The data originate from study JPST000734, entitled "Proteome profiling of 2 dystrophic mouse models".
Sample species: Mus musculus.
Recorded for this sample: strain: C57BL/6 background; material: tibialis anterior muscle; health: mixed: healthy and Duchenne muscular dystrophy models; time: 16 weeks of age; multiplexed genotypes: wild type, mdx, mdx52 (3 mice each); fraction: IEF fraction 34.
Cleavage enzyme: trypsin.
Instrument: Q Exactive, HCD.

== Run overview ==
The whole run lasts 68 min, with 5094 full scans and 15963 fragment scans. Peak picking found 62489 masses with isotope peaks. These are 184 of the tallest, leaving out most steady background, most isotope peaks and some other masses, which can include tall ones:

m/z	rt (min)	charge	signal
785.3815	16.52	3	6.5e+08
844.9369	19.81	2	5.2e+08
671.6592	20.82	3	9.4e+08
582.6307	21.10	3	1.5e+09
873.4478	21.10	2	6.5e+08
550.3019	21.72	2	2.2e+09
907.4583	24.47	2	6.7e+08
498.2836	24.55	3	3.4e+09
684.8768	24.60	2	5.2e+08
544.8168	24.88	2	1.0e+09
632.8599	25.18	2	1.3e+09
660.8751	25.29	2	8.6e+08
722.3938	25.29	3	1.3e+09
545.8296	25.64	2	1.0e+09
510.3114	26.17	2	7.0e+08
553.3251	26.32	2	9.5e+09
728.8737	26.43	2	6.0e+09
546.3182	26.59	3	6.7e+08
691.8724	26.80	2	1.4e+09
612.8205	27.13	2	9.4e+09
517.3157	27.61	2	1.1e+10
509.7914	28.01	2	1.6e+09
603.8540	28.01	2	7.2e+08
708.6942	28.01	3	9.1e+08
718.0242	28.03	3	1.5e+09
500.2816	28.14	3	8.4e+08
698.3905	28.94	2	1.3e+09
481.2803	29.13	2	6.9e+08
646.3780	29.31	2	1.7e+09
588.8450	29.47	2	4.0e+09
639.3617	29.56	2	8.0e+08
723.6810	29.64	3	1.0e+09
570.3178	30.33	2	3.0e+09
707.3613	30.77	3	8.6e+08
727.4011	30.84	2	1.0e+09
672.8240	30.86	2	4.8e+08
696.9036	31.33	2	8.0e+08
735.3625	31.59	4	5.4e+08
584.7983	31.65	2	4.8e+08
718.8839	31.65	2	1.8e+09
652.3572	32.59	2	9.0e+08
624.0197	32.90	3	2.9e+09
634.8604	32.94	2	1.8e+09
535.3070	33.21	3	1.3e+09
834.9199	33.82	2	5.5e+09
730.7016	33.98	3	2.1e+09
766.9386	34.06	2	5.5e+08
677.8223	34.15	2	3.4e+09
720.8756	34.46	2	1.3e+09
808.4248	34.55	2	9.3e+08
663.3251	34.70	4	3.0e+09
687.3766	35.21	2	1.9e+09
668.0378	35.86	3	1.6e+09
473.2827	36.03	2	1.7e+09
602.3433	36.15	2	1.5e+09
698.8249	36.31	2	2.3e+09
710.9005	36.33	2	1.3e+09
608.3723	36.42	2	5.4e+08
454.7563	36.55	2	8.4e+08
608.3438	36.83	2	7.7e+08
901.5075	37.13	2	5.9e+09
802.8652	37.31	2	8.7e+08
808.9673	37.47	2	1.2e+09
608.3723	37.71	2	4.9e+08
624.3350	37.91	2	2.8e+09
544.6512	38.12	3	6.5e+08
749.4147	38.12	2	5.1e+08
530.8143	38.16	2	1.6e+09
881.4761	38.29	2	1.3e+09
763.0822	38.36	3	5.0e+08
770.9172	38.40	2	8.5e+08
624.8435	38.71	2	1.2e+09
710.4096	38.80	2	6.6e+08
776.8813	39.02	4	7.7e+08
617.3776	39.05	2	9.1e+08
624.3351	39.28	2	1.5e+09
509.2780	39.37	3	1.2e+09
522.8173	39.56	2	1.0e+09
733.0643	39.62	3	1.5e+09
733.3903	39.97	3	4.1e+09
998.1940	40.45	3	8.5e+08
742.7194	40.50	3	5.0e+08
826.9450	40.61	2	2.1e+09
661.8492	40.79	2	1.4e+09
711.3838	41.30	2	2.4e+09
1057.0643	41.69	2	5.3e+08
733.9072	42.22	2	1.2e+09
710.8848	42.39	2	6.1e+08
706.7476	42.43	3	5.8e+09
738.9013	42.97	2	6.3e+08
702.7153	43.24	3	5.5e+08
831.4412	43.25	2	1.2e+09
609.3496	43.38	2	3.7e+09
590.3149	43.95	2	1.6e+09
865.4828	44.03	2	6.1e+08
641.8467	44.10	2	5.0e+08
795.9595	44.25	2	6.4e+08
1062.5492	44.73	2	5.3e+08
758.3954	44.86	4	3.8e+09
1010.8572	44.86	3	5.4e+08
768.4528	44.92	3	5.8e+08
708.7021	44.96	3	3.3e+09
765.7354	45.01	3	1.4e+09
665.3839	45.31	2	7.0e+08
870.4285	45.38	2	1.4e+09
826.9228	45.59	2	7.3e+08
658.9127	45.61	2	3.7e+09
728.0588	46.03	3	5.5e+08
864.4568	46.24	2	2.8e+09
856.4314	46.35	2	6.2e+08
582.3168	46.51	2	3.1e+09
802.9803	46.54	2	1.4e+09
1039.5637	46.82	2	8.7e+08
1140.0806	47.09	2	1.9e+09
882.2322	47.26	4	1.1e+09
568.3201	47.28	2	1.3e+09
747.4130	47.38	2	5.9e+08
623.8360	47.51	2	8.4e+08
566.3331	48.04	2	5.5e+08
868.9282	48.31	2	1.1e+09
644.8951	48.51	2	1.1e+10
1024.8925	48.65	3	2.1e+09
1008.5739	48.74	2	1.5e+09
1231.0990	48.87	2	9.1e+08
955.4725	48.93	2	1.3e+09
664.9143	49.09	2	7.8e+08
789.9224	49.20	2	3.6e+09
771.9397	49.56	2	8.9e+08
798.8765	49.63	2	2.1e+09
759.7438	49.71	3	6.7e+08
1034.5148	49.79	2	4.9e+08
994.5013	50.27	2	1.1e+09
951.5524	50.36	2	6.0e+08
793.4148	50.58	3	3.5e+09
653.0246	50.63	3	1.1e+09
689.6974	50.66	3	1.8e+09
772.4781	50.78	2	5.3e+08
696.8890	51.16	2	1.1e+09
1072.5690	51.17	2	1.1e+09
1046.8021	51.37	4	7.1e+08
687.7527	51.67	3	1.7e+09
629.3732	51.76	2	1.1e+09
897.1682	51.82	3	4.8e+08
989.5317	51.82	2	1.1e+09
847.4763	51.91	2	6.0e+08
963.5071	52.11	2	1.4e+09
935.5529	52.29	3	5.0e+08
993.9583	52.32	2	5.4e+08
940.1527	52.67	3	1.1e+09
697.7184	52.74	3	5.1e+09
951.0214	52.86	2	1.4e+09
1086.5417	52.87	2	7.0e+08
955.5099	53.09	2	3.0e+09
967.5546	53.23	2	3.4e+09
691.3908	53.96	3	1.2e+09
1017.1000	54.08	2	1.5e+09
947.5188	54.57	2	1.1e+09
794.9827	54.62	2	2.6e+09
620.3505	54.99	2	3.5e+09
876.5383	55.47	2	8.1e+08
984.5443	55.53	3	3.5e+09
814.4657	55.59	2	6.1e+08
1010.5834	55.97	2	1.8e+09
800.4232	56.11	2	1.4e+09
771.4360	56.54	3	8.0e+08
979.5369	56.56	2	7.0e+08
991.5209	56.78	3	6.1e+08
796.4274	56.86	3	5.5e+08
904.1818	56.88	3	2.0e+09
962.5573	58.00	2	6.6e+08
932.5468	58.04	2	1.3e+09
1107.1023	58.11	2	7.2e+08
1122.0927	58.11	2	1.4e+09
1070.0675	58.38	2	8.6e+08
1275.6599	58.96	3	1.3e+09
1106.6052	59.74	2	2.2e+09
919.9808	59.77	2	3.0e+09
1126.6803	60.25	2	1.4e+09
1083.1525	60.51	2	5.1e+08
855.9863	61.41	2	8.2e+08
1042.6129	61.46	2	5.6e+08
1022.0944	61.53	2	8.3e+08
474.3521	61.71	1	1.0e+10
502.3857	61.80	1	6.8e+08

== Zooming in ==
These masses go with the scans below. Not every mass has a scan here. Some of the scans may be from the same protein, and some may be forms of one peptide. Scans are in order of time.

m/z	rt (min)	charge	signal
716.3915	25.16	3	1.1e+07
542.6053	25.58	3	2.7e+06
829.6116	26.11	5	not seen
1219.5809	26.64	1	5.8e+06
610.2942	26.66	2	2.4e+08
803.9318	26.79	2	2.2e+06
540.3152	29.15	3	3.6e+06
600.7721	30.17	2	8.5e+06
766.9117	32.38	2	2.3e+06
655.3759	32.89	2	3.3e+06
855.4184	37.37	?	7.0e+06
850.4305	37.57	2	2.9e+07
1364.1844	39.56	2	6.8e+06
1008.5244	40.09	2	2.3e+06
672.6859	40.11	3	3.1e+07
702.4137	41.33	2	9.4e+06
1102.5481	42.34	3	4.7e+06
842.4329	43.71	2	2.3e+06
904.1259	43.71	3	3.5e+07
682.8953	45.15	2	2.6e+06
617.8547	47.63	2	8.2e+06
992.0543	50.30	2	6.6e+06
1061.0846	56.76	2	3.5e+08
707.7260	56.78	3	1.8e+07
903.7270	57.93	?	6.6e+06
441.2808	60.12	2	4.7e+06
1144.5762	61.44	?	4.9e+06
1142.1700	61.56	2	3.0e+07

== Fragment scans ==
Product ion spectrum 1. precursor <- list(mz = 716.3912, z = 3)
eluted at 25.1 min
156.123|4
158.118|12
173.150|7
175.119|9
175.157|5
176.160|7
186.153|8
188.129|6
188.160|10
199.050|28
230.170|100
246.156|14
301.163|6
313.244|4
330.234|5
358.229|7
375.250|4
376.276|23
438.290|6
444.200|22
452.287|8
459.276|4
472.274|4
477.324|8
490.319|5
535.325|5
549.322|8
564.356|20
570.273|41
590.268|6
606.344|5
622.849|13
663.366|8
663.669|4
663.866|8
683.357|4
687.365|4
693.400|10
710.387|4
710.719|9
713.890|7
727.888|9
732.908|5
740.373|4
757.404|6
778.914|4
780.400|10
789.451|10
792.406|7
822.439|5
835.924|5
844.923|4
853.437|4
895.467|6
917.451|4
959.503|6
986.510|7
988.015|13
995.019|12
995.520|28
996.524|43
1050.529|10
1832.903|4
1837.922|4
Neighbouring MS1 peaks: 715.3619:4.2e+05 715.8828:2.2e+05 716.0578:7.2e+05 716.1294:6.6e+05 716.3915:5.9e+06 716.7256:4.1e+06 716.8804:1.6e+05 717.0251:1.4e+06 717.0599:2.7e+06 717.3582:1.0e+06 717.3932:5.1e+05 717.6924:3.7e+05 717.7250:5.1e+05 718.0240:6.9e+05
Candidate: [TMT6plex]-QD[Dehydrated]DLGK[TMT6plex]GGNEESTK[TMT6plex], probability 0.45 or [TMT6plex]-QDD[Dehydrated]LGK[TMT6plex]GGNEESTK[TMT6plex], probability 0.45
The doubt is over which residue is modified.
Ion assignments, assuming the first: 230.17: tag ion; 570.27: b3; 376.28: y1; 564.36: y3; 693.40: y4; 1050.53: y8; 789.45: y11 2+; 710.72: prec-NH3 3+; 727.89: b10 2+; 477.32: y2; 663.87: b9 2+ 13C; 663.37: b9 2+; 549.32: b6 2+; 358.23: b1; 792.41: b11 2+; 895.47: y13 2+; 835.92: b12 2+; 822.44: y5; 606.34: b8 2+; 330.23: a1; 732.91: y10 2+; 683.36: b4; 710.39: prec-H2O 3+; 740.37: b5

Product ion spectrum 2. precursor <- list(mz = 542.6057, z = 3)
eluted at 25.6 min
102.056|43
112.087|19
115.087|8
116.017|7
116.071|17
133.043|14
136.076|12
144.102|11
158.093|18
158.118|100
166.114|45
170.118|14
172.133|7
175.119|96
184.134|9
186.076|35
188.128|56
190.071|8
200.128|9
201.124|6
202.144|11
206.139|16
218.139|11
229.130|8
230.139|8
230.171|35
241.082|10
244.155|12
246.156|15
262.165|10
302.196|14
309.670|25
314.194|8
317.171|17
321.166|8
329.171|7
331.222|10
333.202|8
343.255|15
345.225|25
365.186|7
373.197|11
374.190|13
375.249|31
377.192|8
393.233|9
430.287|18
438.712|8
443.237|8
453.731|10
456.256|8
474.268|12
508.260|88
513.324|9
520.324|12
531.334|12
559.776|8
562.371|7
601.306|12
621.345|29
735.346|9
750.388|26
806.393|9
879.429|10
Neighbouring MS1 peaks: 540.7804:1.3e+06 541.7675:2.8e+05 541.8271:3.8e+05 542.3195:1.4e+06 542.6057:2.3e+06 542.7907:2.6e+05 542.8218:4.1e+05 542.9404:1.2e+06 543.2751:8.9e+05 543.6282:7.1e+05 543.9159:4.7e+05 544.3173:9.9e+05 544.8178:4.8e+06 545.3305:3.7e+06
Candidate: [TMT6plex]-YDIEEEGTERR, probability 0.99
Ion assignments: 175.12: y1; 508.26: b2; 166.11: y2 2+; 102.06: imm. E; 230.17: tag ion; 621.35: b3; 750.39: b4; 309.67: y5 2+; 112.09: imm. R-NH3; 158.09: y1-NH3; 374.19: y6 2+; 136.08: imm. Y; 601.31: y5-NH3; 331.22: y2; 879.43: b5; 393.23: b1; 314.19: y2-NH3; 559.78: y9 2+; 443.24: y3-NH3; 438.71: y7 2+; 365.19: y6-H2O 2+

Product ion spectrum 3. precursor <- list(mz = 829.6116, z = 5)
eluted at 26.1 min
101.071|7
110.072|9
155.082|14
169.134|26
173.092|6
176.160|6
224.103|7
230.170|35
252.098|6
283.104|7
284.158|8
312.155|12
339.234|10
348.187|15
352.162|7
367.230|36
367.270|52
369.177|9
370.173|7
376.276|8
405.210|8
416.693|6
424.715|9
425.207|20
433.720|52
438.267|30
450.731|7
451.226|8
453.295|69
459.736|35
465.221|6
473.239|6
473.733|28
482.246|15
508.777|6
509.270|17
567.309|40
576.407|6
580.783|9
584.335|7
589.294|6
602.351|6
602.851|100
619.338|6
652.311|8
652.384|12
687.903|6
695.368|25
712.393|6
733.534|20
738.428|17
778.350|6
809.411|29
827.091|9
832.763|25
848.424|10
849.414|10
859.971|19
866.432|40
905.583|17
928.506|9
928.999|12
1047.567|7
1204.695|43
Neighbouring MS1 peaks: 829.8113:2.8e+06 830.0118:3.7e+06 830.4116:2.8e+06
Candidate: [TMT6plex]-HAEQNGPVDGQGDNPGSQAAEHGADTAVPSDGDK[TMT6plex]K[TMT6plex], probability 0.99
Ion assignments: 602.85: y7 2+; 453.30: y4 2+; 433.72: b6 2+; 367.27: y2 2+; 1204.70: y7; 567.31: b3; 866.43: b6; 367.23: b1; 230.17: tag ion; 438.27: b2; 809.41: b5; 473.73: b7-NH3 2+; 832.76: y21 3+; 695.37: b4; 425.21: b6-NH3 2+; 733.53: y2; 859.97: y13 2+; 905.58: y4; 738.43: y10 2+; 348.19: b4 2+; 482.25: b7 2+; 155.08: GP internal; 929.00: y14 2+ 13C; 312.16: PVD internal; 652.38: y8 2+; 848.42: b6-H2O; 849.41: b6-NH3; 339.23: a1; 928.51: y14 2+; 369.18: GPVD internal; 580.78: b9-NH3 2+; 110.07: imm. H; 424.72: b6-H2O 2+; 405.21: b5 2+; 284.16: b3 2+; 376.28: y1; 101.07: imm. Q; 370.17: PGSQ internal; 589.29: b9 2+; 687.90: y9 2+; 173.09: TA internal; 473.24: b7-H2O 2+; 619.34: y14 3+

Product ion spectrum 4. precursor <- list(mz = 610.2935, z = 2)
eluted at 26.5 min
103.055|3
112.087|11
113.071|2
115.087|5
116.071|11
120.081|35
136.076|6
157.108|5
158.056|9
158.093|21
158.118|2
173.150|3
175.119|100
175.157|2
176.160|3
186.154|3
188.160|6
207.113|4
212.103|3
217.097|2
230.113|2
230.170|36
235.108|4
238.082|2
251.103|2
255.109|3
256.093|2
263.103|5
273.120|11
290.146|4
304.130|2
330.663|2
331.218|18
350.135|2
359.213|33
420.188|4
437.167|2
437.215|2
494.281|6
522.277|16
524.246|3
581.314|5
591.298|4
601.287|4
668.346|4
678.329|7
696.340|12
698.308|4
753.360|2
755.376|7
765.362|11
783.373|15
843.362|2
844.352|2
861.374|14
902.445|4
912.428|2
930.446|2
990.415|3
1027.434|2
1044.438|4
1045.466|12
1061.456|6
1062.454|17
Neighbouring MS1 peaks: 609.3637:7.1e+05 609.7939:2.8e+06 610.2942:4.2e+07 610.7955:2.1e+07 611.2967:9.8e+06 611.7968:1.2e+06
Candidate: [TMT6plex]-EYSSSFDR, probability 0.99
Ion assignments: 175.12: y1; 230.17: tag ion; 120.08: imm. F; 359.21: b1; 158.09: y1-NH3; 331.22: a1; 522.28: b2; 783.37: b5; 861.37: y7; 696.34: b4; 1045.47: b7; 273.12: y2-NH3; 112.09: imm. R-NH3; 765.36: b5-H2O; 678.33: b4-H2O; 755.38: a5; 136.08: imm. Y; 494.28: a2; 263.10: FD internal; 581.31: a3; 157.11: y1-H2O; 601.29: prec-H2O 2+; 698.31: y6; 207.11: SF-CO internal; 420.19: y3-NH3; 902.45: a6; 668.35: a4; 290.15: y2; 235.11: SF internal; 591.30: b3-H2O; 524.25: y4; 437.22: y3; 350.14: SFD internal; 930.45: b6; 912.43: b6-H2O; 843.36: y7-H2O; 251.10: YS internal; 217.10: SF-H2O internal; 844.35: y7-NH3; 437.17: SSFD internal

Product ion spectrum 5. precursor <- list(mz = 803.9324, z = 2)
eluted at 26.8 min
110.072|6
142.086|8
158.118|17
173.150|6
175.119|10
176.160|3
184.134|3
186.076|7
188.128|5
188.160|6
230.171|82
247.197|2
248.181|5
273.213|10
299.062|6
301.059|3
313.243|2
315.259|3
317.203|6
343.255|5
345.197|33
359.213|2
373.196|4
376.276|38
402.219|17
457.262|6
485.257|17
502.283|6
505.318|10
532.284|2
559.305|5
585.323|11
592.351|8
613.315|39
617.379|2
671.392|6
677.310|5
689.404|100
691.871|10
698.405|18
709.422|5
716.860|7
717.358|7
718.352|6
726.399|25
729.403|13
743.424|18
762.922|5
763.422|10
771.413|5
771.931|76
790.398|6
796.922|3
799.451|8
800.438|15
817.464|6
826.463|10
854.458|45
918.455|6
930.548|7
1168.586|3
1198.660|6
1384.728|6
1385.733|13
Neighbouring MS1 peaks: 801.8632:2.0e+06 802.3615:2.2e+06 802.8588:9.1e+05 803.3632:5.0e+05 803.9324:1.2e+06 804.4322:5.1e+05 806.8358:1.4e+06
Candidate: [TMT6plex]-DGM[Oxidation]QLQPSEK[TMT6plex], probability 0.99
Ion assignments: 689.40: y4; 230.17: tag ion; 771.93: prec-CH4SO 2+; 854.46: b6-CH4SO; 613.32: b4-CH4SO; 376.28: y1; 345.20: b1; 726.40: b5-CH4SO; 485.26: b3-CH4SO; 402.22: b2; 800.44: y5-NH3; 505.32: y2; 592.35: y3; 799.45: y5-H2O; 930.55: y6; 317.20: a1; 918.46: b6; 457.26: y6-NH3 2+; 817.46: y5; 790.40: b5; 1198.66: y9-CH4SO; 671.39: y4-H2O; 677.31: b4

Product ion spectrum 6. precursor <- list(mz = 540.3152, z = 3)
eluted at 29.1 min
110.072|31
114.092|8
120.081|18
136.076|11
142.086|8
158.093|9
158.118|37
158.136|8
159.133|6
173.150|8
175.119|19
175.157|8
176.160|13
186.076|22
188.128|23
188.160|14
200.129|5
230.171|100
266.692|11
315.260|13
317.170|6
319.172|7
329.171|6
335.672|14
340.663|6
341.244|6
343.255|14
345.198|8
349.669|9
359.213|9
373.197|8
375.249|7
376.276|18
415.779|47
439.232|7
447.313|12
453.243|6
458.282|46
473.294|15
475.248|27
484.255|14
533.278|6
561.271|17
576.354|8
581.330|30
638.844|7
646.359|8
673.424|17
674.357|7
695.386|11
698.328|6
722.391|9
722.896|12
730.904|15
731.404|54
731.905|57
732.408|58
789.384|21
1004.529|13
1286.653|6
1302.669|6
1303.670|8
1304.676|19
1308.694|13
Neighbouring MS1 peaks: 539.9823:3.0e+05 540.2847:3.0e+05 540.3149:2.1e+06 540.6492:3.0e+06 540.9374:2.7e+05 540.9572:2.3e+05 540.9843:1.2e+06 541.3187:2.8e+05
Candidate: no reliable match

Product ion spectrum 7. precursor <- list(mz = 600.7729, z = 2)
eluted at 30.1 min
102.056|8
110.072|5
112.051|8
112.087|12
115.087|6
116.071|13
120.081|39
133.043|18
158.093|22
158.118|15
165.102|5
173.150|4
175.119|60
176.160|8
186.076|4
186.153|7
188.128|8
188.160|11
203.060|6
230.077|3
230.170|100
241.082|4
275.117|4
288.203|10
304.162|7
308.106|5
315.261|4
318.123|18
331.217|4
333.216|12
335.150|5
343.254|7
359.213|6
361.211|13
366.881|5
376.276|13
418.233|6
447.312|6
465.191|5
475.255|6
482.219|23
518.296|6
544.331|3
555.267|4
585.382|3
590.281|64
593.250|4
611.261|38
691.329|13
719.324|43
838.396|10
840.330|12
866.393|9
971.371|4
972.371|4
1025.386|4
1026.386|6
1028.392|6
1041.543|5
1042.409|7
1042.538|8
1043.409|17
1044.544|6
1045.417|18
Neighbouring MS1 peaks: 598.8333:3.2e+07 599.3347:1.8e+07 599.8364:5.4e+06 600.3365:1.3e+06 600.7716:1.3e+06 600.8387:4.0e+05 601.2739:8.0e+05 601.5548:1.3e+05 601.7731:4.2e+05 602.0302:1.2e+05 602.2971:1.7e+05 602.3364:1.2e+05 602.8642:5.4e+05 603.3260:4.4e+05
Candidate: [TMT6plex]-MGGDEFC[Carbamidomethyl]R, probability 0.99
Ion assignments: 230.17: tag ion; 590.28: b4; 175.12: y1; 719.32: b5; 120.08: imm. F; 611.26: y4; 482.22: y3; 158.09: y1-NH3; 133.04: imm. C(cam); 318.12: y2-NH3; 691.33: a5; 361.21: b1; 840.33: y7; 112.09: imm. R-NH3; 333.22: a1; 838.40: a6; 866.39: b6; 102.06: imm. E; 418.23: b2; 475.26: b3; 308.11: FC[Carbamidomethyl] internal; 465.19: y3-NH3; 335.15: y2; 593.25: y4-H2O; 230.08: GGD internal

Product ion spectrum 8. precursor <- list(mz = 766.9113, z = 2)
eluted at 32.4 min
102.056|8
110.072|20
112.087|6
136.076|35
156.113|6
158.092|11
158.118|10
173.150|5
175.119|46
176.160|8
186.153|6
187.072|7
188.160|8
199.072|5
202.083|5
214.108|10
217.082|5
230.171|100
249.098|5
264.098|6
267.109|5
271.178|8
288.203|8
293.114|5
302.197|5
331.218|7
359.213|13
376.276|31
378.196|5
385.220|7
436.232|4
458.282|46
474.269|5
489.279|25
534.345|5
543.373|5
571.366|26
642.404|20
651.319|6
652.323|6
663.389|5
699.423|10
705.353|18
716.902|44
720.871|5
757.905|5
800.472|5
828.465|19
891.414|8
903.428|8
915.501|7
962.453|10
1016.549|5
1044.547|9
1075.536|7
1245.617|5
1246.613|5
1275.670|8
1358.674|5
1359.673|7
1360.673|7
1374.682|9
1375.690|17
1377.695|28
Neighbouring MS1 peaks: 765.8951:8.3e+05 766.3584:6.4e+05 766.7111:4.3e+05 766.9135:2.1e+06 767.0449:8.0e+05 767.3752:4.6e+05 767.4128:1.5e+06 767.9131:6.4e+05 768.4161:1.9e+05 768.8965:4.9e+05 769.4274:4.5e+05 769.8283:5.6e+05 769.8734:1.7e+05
Candidate: [TMT6plex]-K[Succinyl]LAGESESNLR, probability 0.90
Ion assignments: 230.17: tag ion; 458.28: b1; 175.12: y1; 571.37: b2; 489.28: y4; 642.40: b3; 828.47: b5; 705.35: y6; 158.09: y1-NH3; 699.42: b4; 962.45: y9; 1044.55: b7; 271.18: y2-NH3; 102.06: imm. E; 288.20: y2; 891.41: y8; 1075.54: y10; 385.22: y3-NH3; 915.50: b6; 112.09: imm. R-NH3; 1246.61: b9 13C; 543.37: a2; 757.91: prec-H2O 2+; 1016.55: a7; 1245.62: b9; 800.47: a5

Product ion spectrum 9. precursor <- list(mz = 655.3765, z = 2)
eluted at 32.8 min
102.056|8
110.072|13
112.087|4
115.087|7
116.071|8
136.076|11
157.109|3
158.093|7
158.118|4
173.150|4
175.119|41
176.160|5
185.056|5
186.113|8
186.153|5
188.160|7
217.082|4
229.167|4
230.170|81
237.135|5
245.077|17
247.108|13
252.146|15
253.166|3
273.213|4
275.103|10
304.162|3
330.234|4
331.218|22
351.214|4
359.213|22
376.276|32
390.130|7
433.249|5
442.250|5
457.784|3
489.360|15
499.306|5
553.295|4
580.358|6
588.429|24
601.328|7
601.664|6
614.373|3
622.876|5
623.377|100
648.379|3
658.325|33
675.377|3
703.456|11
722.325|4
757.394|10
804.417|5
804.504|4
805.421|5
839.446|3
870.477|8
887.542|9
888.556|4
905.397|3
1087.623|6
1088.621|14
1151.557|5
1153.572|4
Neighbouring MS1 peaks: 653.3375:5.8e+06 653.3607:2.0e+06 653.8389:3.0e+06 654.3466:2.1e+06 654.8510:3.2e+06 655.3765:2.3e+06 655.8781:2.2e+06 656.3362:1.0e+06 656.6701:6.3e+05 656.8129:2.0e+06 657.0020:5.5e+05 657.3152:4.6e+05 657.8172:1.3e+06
Candidate: [TMT6plex]-EM[Oxidation]TDVLK[TMT6plex], probability 0.90
Ion assignments: 623.38: prec-CH4SO 2+; 230.17: tag ion; 658.33: b4-CH4SO; 376.28: y1; 588.43: y3; 331.22: a1; 359.21: b1; 489.36: y2; 703.46: y4; 757.39: b5-CH4SO; 887.54: y6-CH4SO; 870.48: b6-CH4SO; 102.06: imm. E; 442.25: b2-CH4SO; 722.33: b4; 804.50: y5

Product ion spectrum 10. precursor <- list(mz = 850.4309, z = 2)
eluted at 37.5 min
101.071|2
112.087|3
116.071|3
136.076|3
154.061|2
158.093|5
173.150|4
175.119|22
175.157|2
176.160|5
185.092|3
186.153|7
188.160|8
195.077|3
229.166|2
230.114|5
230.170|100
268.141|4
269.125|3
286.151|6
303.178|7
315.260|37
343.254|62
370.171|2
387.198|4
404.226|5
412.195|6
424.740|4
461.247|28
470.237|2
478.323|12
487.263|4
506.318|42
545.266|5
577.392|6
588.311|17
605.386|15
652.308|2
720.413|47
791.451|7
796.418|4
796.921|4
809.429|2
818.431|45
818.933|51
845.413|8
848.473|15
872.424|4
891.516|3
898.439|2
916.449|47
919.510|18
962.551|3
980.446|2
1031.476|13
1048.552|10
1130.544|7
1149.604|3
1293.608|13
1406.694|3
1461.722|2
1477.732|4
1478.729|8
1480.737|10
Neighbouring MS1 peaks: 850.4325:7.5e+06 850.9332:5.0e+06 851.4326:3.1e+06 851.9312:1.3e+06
Candidate: [TMT6plex]-LYVDAGAETM[Oxidation]TQR, probability 0.99
Ion assignments: 230.17: tag ion; 343.25: b1; 818.93: prec-CH4SO 2+ 13C; 916.45: y9-CH4SO; 720.41: b4; 818.43: prec-CH4SO 2+; 506.32: b2; 315.26: a1; 175.12: y1; 919.51: b7; 588.31: y5-CH4SO; 848.47: b6; 605.39: b3; 1293.61: y12-CH4SO; 1031.48: y10-CH4SO; 478.32: a2; 1048.55: b8; 845.41: y8-CH4SO; 303.18: y2; 791.45: b5; 1130.54: y11-CH4SO; 286.15: y2-NH3; 577.39: a3; 404.23: y3; 158.09: y1-NH3; 230.11: TQ internal; 487.26: y4-CH4SO; 387.20: y3-NH3; 136.08: imm. Y; 891.52: a7; 112.09: imm. R-NH3; 1149.60: b9; 980.45: y9; 101.07: imm. Q; 652.31: y5

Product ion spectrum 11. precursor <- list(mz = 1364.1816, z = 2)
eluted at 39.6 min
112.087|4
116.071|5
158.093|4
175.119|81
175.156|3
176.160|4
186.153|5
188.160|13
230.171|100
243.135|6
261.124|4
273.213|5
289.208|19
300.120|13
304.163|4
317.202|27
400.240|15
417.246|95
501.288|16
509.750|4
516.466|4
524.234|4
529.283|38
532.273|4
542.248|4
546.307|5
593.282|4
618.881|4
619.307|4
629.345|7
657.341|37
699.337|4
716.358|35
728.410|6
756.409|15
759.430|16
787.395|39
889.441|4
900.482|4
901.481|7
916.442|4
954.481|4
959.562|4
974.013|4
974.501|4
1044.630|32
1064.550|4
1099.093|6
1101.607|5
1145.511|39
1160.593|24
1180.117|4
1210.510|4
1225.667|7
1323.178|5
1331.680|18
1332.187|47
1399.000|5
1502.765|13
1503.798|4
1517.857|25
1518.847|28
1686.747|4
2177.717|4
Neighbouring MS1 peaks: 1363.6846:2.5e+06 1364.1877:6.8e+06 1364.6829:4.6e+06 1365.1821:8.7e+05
Candidate: [TMT6plex]-SM[Oxidation]EQVC[Carbamidomethyl]GGDK[TMT6plex]PYIAPSDLER isolated at M+1, probability 0.85 or [TMT6plex]-SM[Oxidation]EQ[Deamidated]VC[Carbamidomethyl]GGDK[TMT6plex]PYIAPSDLER, probability 0.10
The extra dalton could be deamidation or an isotope peak.
Ion assignments, assuming the first: 230.17: tag ion; 417.25: y3; 175.12: y1; 1332.19: prec-CH4SO 2+ 13C; 787.40: y7; 1145.51: b9-CH4SO; 529.28: b3-CH4SO; 657.34: b4-CH4SO; 716.36: y6; 317.20: b1; 1517.86: y11; 1160.59: y10; 289.21: a1; 1331.68: prec-CH4SO 2+; 759.43: y11 2+; 756.41: b5-CH4SO; 400.24: b2-CH4SO; 1502.77: b10-CH4SO; 300.12: PSD internal; 901.48: y8 13C; 243.14: LE internal; 593.28: b3; 542.25: PSDLE internal; 261.12: PY internal; 532.27: y4; 916.44: b6-CH4SO; 158.09: y1-NH3; 619.31: y5; 699.34: y6-NH3; 304.16: y2; 112.09: imm. R-NH3; 900.48: y8

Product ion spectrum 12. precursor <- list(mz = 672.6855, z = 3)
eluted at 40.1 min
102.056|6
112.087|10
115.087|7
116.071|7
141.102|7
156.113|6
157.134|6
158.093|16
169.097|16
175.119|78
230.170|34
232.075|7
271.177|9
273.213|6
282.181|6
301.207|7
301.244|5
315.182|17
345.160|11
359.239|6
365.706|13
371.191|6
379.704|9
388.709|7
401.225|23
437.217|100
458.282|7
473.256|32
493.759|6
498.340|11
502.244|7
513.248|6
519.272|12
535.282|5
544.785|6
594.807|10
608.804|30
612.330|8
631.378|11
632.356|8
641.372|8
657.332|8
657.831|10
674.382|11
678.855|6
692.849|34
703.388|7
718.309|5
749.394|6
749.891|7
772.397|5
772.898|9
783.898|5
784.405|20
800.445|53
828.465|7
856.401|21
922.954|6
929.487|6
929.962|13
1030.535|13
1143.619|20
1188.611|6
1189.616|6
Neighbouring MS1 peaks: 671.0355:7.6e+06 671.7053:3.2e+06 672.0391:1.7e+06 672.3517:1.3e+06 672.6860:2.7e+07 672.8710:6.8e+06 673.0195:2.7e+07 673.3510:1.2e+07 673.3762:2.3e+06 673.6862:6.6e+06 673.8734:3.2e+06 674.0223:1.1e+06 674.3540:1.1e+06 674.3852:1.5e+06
Candidate: [TMT6plex]-AGDREDITEPAIC[Carbamidomethyl]ALR, probability 0.99
Ion assignments: 437.22: b6 2+; 175.12: y1; 800.45: y7; 230.17: tag ion; 692.85: b11 2+; 473.26: b3; 608.80: b9 2+; 856.40: b6-NH3; 1143.62: y10; 315.18: b4 2+; 169.10: PA internal; 158.09: y1-NH3; 1030.54: y9; 519.27: y4; 345.16: AIC[Carbamidomethyl] internal; 112.09: imm. R-NH3; 657.83: b10 2+ 13C; 271.18: y2-NH3; 772.90: y13 2+ 13C; 379.70: b5 2+; 612.33: b4-NH3; 632.36: y5; 657.33: b10 2+; 141.10: PA-CO internal; 749.89: b12 2+ 13C; 502.24: y4-NH3; 301.21: b1; 232.08: C[Carbamidomethyl]A internal; 703.39: y6; 749.39: b12 2+; 929.49: y8; 102.06: imm. E; 371.19: b5-NH3 2+; 513.25: PAIC[Carbamidomethyl]A internal; 493.76: b7 2+; 273.21: a1; 359.24: y3; 282.18: PAI internal; 772.40: y13 2+; 535.28: b8-H2O 2+

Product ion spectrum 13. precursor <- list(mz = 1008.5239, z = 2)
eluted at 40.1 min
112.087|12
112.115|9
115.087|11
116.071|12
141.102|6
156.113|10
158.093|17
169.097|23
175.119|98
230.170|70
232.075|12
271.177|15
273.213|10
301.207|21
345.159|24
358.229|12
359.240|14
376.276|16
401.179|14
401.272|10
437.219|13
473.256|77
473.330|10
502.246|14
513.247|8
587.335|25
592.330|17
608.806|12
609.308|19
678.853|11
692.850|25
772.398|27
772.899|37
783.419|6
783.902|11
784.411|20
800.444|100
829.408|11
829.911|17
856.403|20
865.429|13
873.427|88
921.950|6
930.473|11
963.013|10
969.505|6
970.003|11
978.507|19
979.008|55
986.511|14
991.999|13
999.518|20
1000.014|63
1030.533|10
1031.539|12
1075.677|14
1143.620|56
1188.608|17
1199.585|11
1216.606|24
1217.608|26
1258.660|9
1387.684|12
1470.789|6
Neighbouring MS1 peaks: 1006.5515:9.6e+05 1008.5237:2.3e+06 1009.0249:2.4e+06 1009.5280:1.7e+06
The same neutral mass as scan 12, in a different charge state and at about the same time. Shared peaks include that scan's b9 2+, b11 2+, y1, y3, y7, y9, y10 and y13 2+.
Candidate: [TMT6plex]-AGDREDITEPAIC[Carbamidomethyl]ALR, probability 0.99
Ion assignments: 800.44: y7; 175.12: y1; 873.43: b6; 473.26: b3; 230.17: tag ion; 1000.01: prec-NH3 2+; 1143.62: y10; 772.90: y13 2+ 13C; 772.40: y13 2+; 1217.61: b9 13C; 692.85: b11 2+; 345.16: AIC[Carbamidomethyl] internal; 1216.61: b9; 169.10: PA internal; 301.21: b1; 856.40: b6-NH3; 999.52: prec-H2O 2+; 158.09: y1-NH3; 829.91: y14 2+; 1188.61: a9; 271.18: y2-NH3; 401.18: DRE internal; 502.25: y4-NH3; 359.24: y3; 986.51: b7; 358.23: b2; 608.81: b9 2+; 1031.54: y9 13C; 112.09: imm. R-NH3; 232.08: C[Carbamidomethyl]A internal; 1387.68: y12; 1199.59: b9-NH3; 829.41: b13 2+; 1030.53: y9; 273.21: a1; 513.25: PAIC[Carbamidomethyl]A internal; 141.10: PA-CO internal; 783.42: y7-NH3

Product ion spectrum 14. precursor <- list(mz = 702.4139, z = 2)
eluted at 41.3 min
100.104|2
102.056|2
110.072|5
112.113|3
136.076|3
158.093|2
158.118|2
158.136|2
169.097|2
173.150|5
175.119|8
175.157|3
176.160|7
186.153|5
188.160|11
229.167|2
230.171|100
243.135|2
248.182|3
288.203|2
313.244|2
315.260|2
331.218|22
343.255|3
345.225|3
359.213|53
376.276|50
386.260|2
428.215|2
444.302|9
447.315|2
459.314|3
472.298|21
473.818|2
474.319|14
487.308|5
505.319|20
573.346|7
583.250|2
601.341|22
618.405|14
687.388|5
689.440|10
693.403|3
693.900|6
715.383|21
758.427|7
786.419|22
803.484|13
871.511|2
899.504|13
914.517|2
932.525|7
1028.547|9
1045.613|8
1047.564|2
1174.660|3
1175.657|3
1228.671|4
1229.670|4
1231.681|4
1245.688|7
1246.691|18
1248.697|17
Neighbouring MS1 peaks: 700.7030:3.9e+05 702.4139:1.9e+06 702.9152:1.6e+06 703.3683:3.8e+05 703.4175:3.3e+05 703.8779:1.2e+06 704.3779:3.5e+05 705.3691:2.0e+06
Candidate: [TMT6plex]-ELENALEK[TMT6plex], probability 0.99
Ion assignments: 230.17: tag ion; 359.21: b1; 376.28: y1; 601.34: b3; 786.42: b5; 331.22: a1; 472.30: b2; 715.38: b4; 505.32: y2; 618.41: y3; 899.50: b6; 803.48: y5; 689.44: y4; 444.30: a2; 1028.55: b7; 1045.61: y7; 573.35: a3; 932.53: y6; 758.43: a5; 693.90: prec-NH3 2+; 487.31: y2-H2O; 687.39: a4; 693.40: prec-H2O 2+; 345.23: y4 2+; 914.52: y6-H2O; 871.51: a6; 428.22: LENA internal; 102.06: imm. E; 243.14: LE internal

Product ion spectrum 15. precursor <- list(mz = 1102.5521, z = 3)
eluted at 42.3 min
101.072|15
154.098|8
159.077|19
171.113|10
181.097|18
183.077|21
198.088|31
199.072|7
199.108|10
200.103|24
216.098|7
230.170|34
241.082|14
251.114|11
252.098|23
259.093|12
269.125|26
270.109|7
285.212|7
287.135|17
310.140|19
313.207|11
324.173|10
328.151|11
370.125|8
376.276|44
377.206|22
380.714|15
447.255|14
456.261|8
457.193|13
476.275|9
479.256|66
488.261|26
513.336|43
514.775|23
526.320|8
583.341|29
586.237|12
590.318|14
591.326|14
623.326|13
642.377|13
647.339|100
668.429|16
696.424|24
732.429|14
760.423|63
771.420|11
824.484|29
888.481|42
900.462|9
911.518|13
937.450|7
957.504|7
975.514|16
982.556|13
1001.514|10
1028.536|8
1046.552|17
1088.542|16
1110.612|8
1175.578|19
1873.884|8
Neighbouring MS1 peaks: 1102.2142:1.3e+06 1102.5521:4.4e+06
Candidate: [TMT6plex]-M[Oxidation]VGGGLQSAQASVPTEEELSSTEEEHK[TMT6plex] isolated at M+1, probability 0.99
Ion assignments: 647.34: b5; 760.42: b6; 376.28: y1; 513.34: y2; 888.48: b7; 230.17: tag ion; 583.34: b5-CH4SO; 824.48: b7-CH4SO; 269.13: QSA-H2O internal; 696.42: b6-CH4SO; 377.21: b1; 310.14: PTE-H2O internal; 1175.58: y8; 1046.55: b9; 287.14: QSA internal; 1088.54: y7; 975.51: b8; 101.07: imm. Q; 732.43: a6; 591.33: b4 13C; 590.32: b4; 642.38: y3; 457.19: PTEE internal; 982.56: b9-CH4SO; 911.52: b8-CH4SO; 586.24: PTEEE internal; 328.15: PTE internal; 771.42: y4; 1001.51: y6; 476.28: b2; 900.46: y5; 1110.61: b10-CH4SO; 526.32: b4-CH4SO; 1028.54: b9-H2O; 1873.88: y14; 937.45: y14 2+; 957.50: b8-H2O

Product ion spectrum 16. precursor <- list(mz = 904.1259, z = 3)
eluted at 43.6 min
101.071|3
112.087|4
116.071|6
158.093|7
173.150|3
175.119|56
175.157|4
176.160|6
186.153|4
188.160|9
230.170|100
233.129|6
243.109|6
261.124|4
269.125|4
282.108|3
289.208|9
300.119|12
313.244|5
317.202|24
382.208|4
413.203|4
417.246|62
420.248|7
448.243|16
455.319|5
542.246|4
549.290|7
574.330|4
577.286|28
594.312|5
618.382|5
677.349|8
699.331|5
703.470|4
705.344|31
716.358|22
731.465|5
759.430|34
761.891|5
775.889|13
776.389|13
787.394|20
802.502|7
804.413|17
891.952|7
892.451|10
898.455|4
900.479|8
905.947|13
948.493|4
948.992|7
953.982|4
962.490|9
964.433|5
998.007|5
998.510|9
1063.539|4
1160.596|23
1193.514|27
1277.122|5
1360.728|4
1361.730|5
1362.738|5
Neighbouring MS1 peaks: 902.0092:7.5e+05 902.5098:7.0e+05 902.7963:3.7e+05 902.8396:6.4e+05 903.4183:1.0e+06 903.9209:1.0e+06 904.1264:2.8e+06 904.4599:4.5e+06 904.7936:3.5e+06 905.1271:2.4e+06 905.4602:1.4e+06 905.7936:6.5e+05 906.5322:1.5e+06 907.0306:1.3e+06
Candidate: [TMT6plex]-SMEQVC[Carbamidomethyl]GGDK[TMT6plex]PYIAPSDLER, probability 0.99
Ion assignments: 230.17: tag ion; 417.25: y3; 175.12: y1; 759.43: y11 2+; 705.34: b4; 577.29: b3; 1193.51: b9; 317.20: b1; 1160.60: y10; 716.36: y6; 787.39: y7; 804.41: b5; 448.24: b2; 776.39: b10 2+ 13C; 905.95: b12 2+; 775.89: b10 2+; 300.12: PSD internal; 289.21: a1; 962.49: b13 2+; 998.51: b14 2+ 13C; 900.48: y8; 677.35: a4; 549.29: a3; 420.25: a2; 158.09: y1-NH3; 233.13: PY-CO internal; 731.47: K[TMT6plex]PYI internal; 998.01: b14 2+; 699.33: y6-NH3; 455.32: K[TMT6plex]P internal; 618.38: K[TMT6plex]PY internal; 953.98: y15 2+; 261.12: PY internal; 1063.54: y9; 413.20: PSDL internal; 542.25: PSDLE internal; 898.46: prec-NH3 3+; 112.09: imm. R-NH3; 282.11: PSD-H2O internal; 101.07: imm. Q

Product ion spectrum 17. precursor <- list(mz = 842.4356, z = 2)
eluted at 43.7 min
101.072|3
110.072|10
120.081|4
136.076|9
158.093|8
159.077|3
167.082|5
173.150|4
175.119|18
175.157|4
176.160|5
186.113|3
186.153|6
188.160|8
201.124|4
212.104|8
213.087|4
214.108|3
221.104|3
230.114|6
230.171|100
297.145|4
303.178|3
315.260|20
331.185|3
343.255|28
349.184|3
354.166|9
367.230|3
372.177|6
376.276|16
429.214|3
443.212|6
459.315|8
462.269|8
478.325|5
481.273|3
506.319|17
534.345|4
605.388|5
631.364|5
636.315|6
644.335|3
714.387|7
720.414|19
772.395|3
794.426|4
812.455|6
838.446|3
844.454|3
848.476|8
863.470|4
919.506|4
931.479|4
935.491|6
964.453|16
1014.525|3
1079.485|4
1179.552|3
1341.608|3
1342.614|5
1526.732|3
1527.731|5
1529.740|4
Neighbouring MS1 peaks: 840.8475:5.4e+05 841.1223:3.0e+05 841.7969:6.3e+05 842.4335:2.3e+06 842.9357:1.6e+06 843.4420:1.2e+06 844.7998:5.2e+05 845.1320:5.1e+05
Compared with scan 10, the neutral mass is about 15.99 Da lighter. Recurring here: that scan's b1, b2, b3, b4, b6, b7, y1 and y2. Shifted by that mass: scan 10's y5 to 636.32, y9 to 964.45.
Candidate: [TMT6plex]-LYVDAGAETMTQR, probability 0.99
Ion assignments: 230.17: tag ion; 343.26: b1; 315.26: a1; 720.41: b4; 175.12: y1; 506.32: b2; 964.45: y9; 136.08: imm. Y; 848.48: b6; 158.09: y1-NH3; 636.32: y5; 478.33: a2; 605.39: b3; 1079.49: y10; 919.51: b7; 1341.61: y12; 303.18: y2; 101.07: imm. Q

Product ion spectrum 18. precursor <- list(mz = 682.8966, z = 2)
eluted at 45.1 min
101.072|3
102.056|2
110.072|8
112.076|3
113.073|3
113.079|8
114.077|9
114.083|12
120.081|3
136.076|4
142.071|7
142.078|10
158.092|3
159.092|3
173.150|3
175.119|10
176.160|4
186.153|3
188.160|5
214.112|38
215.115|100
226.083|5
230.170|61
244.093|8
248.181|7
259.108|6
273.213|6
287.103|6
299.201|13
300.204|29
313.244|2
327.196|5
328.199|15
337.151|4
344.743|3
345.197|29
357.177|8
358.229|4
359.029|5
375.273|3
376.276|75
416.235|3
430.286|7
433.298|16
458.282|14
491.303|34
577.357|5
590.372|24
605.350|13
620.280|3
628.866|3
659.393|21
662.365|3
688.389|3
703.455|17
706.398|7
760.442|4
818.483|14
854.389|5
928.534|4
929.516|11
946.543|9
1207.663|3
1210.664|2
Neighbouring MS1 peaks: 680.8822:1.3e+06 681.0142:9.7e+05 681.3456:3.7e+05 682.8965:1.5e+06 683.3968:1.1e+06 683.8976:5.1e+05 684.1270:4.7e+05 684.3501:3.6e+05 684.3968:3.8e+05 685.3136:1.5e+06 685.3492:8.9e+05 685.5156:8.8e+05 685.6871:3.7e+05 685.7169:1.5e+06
Candidate: [TMT6plex]-N[Deamidated]LFTPEGK[TMT6plex], probability 0.99
Ion assignments: 376.28: y1; 230.17: tag ion; 345.20: b1; 659.39: y4; 433.30: y2; 458.28: b2; 605.35: b3; 430.29: a2; 706.40: b4; 577.36: a3; 760.44: y5; 120.08: imm. F; 688.39: b4-H2O; 102.06: imm. E

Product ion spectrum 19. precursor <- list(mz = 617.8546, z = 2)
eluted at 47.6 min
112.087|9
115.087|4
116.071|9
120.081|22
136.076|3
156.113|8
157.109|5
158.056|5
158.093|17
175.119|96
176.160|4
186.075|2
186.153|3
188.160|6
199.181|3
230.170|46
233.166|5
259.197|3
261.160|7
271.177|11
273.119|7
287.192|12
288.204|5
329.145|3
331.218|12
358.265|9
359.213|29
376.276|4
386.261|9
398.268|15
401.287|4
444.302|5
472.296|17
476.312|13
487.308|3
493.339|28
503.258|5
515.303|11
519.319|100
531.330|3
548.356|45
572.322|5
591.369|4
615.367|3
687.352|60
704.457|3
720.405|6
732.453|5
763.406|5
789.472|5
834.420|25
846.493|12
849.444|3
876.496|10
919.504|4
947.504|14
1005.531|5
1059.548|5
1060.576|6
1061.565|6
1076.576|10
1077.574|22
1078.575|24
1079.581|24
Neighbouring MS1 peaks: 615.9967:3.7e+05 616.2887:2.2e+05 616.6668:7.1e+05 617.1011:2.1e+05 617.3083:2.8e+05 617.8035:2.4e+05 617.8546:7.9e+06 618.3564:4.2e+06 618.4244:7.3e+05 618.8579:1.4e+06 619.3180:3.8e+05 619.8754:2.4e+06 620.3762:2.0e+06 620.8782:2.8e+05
Candidate: [TMT6plex]-GVEGDFLIR, probability 0.99
Ion assignments: 175.12: y1; 687.35: b5; 230.17: tag ion; 548.36: y4; 834.42: b6; 120.08: imm. F; 158.09: y1-NH3; 947.50: b7; 287.19: b1; 515.30: b3; 271.18: y2-NH3; 112.09: imm. R-NH3; 358.27: a2; 386.26: b2; 261.16: FL internal; 720.41: y6; 572.32: b4; 288.20: y2; 233.17: FL-CO internal; 157.11: y1-H2O; 919.50: a7; 401.29: y3; 259.20: a1; 531.33: y4-NH3; 849.44: y7; 487.31: a3

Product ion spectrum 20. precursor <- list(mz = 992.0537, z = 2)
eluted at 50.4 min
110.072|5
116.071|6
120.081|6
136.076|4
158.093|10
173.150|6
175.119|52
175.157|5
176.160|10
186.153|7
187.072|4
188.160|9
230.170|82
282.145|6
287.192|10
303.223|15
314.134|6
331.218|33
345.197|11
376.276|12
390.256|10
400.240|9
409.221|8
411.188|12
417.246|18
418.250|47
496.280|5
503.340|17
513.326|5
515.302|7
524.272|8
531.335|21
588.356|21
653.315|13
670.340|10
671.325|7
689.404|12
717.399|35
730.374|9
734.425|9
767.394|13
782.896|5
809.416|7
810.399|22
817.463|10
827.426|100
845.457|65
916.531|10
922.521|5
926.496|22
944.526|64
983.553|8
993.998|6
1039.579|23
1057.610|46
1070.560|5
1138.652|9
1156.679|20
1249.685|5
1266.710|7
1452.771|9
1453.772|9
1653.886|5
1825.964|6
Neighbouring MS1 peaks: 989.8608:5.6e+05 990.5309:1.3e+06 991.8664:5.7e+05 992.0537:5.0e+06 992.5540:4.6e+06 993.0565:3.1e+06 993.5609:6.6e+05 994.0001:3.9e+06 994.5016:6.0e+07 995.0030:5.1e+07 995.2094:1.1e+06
Candidate: [TMT6plex]-TSLGEQVIVPPSELER, probability 0.99
Ion assignments: 827.43: y7; 230.17: tag ion; 845.46: b6; 944.53: b7; 175.12: y1; 418.25: b2; 1057.61: b8; 717.40: b5; 331.22: b1; 1039.58: y9; 926.50: y8; 810.40: y7-NH3; 588.36: b4; 531.34: b3; 1156.68: b9; 417.25: y3; 503.34: a3; 303.22: a1; 653.32: PPSELE internal; 689.40: a5; 411.19: PPSE internal; 817.46: a6; 390.26: a2; 916.53: a7; 158.09: y1-NH3; 730.37: y6; 1138.65: y10; 400.24: b2-H2O; 1453.77: y13 13C; 1452.77: y13; 524.27: PPSEL internal; 1266.71: y11; 809.42: y7-H2O; 314.13: PSE internal; 282.15: PPS internal; 1249.69: y11-NH3; 513.33: b3-H2O; 187.07: GE internal

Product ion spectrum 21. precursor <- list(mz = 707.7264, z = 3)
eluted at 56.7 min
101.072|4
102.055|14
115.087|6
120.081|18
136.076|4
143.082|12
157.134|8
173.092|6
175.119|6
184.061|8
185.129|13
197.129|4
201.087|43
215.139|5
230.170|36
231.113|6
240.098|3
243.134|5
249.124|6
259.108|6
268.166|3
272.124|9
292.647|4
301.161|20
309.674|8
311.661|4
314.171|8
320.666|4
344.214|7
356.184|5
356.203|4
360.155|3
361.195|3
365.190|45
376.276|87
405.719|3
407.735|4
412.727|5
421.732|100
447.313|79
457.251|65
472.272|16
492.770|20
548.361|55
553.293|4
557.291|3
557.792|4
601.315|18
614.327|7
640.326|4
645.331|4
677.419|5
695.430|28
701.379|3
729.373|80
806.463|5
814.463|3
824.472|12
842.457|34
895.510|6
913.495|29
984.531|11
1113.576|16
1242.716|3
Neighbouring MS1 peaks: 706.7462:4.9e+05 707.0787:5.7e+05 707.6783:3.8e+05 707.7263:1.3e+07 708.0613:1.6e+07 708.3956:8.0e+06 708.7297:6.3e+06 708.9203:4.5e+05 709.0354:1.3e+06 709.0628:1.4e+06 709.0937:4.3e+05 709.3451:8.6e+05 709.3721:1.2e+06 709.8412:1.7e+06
Candidate: [TMT6plex]-NQEQLAAELAEFTAK[TMT6plex], probability 0.99
Ion assignments: 376.28: y1; 729.37: b4; 447.31: y2; 548.36: y3; 201.09: AE internal; 230.17: tag ion; 842.46: b5; 913.50: b6; 695.43: y4; 120.08: imm. F; 601.32: b3; 1113.58: b8; 472.27: b2; 102.06: imm. E; 185.13: LA internal; 824.47: y5; 143.08: AA internal; 984.53: b7; 272.12: AAE internal; 314.17: AEL internal; 157.13: LA-CO internal; 344.21: b1; 173.09: TA internal; 895.51: y6; 249.12: FT internal; 115.09: AA-CO internal; 231.11: FT-H2O internal; 215.14: EL-CO internal; 677.42: y4-H2O; 243.13: EL internal; 806.46: y5-H2O; 101.07: imm. Q; 814.46: a5; 701.38: a4

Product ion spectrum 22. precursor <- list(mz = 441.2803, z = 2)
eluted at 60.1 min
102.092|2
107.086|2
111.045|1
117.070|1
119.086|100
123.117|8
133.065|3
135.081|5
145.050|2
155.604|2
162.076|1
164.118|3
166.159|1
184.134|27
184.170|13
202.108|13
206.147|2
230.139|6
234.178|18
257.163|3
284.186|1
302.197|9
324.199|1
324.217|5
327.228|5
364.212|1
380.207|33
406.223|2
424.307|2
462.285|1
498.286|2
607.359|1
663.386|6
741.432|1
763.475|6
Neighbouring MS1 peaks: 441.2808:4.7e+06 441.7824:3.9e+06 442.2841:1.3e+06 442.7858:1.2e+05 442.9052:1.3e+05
Candidate: unknown

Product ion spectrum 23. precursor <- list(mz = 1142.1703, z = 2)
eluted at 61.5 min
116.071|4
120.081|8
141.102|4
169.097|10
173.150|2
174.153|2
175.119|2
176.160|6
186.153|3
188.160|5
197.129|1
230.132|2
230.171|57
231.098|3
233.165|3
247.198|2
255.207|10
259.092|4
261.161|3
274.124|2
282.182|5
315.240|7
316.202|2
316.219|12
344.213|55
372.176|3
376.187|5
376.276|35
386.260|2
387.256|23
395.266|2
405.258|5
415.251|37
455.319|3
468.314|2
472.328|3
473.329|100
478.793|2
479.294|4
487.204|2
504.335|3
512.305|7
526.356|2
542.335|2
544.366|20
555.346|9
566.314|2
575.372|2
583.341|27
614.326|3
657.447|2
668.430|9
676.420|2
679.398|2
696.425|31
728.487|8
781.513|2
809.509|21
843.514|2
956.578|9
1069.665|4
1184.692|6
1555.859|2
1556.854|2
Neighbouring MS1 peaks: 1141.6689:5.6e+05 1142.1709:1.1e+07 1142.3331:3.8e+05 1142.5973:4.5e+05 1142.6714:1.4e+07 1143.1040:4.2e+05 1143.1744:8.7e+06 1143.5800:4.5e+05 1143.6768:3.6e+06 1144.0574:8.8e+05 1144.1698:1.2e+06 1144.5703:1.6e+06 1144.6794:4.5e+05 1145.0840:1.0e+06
Candidate: [TMT6plex]-NAPAIIFIDE[Methyl]LDAIAPK[TMT6plex], probability 0.85
Ion assignments: 473.33: y2; 230.17: tag ion; 344.21: b1; 415.25: b2; 376.28: y1; 696.43: b5; 583.34: b4; 387.26: a2; 809.51: b6; 544.37: y3; 316.22: a1; 169.10: AP internal; 668.43: a5; 555.35: a4; 956.58: b7; 120.08: imm. F; 728.49: y5; 512.31: b3; 1184.69: b9; 282.18: PAI internal; 376.19: FID internal; 1069.67: b8; 259.09: DE[Methyl] internal; 141.10: AP-CO internal; 261.16: IF internal; 372.18: IDE[Methyl] internal; 233.17: IF-CO internal; 231.10: DE[Methyl]-CO internal; 455.32: y2-H2O; 526.36: y3-H2O; 566.31: b4-NH3; 395.27: PAII internal; 657.45: y4; 542.34: PAIIF internal; 679.40: b5-NH3; 781.51: a6; 487.20: DE[Methyl]LD internal; 1556.85: b12 13C; 843.51: y6; 1555.86: b12

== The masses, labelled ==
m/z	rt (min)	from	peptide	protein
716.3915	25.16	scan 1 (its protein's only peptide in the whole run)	[TMT6plex]-QD[Dehydrated]DLGK[TMT6plex]GGNEESTK[TMT6plex] (site uncertain)	Sod1 (rests on one peptide)
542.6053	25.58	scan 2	[TMT6plex]-YDIEEEGTERR	Obscn
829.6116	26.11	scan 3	[TMT6plex]-HAEQNGPVDGQGDNPGSQAAEHGADTAVPSDGDK[TMT6plex]K[TMT6plex]	Hspa4
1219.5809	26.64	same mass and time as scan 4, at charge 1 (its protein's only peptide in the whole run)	[TMT6plex]-EYSSSFDR	Mtch2 (rests on one peptide)
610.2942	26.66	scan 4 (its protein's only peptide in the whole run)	[TMT6plex]-EYSSSFDR	Mtch2 (rests on one peptide)
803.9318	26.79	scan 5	[TMT6plex]-DGM[Oxidation]QLQPSEK[TMT6plex]	Obscn
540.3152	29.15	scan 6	not assigned	-
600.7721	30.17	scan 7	[TMT6plex]-MGGDEFC[Carbamidomethyl]R	Atl2
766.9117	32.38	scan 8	[TMT6plex]-K[Succinyl]LAGESESNLR	Vcp
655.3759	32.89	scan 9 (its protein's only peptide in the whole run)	[TMT6plex]-EM[Oxidation]TDVLK[TMT6plex]	Supt5h (rests on one peptide)
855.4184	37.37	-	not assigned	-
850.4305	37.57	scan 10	[TMT6plex]-LYVDAGAETM[Oxidation]TQR	Ak1
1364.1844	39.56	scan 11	[TMT6plex]-SM[Oxidation]EQVC[Carbamidomethyl]GGDK[TMT6plex]PYIAPSDLER isolated at M+1	Atl2
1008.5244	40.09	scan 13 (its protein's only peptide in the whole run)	[TMT6plex]-AGDREDITEPAIC[Carbamidomethyl]ALR	Ctnnb1 (rests on one peptide)
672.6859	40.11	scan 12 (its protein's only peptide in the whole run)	[TMT6plex]-AGDREDITEPAIC[Carbamidomethyl]ALR	Ctnnb1 (rests on one peptide)
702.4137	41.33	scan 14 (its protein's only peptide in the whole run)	[TMT6plex]-ELENALEK[TMT6plex]	Hmbs (rests on one peptide)
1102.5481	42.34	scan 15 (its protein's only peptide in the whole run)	[TMT6plex]-M[Oxidation]VGGGLQSAQASVPTEEELSSTEEEHK[TMT6plex] isolated at M+1	Ptpn1 (rests on one peptide)
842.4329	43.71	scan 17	[TMT6plex]-LYVDAGAETMTQR	Ak1
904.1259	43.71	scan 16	[TMT6plex]-SMEQVC[Carbamidomethyl]GGDK[TMT6plex]PYIAPSDLER	Atl2
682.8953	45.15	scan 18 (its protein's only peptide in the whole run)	[TMT6plex]-N[Deamidated]LFTPEGK[TMT6plex]	Slc25a20 (rests on one peptide)
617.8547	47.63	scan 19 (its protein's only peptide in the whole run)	[TMT6plex]-GVEGDFLIR	Nck2 (rests on one peptide)
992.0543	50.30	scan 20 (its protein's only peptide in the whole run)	[TMT6plex]-TSLGEQVIVPPSELER	Prmt7 (rests on one peptide)
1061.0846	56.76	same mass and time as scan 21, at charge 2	[TMT6plex]-NQEQLAAELAEFTAK[TMT6plex]	Rdx
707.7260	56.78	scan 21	[TMT6plex]-NQEQLAAELAEFTAK[TMT6plex]	Rdx
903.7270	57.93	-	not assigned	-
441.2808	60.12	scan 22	not assigned	-
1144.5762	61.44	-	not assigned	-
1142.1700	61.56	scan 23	[TMT6plex]-NAPAIIFIDE[Methyl]LDAIAPK[TMT6plex]	Vcp

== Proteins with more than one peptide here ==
- Scans 2 and 5: 2 peptides of Obscurin (Obscn, A2AAJ9). These scans cover residues 376-386 and 2367-2376 of its 8886 residues.
- Scans 7, 11 and 16: 2 peptides of Atlastin-2 (Atl2, Q6PA06). These scans cover residues 397-416 and 435-442 of its 583 residues.
- Scans 8 and 23: 2 peptides of Transitional endoplasmic reticulum ATPase (Vcp, Q01853). These scans cover residues 277-287 and 296-312 of its 806 residues.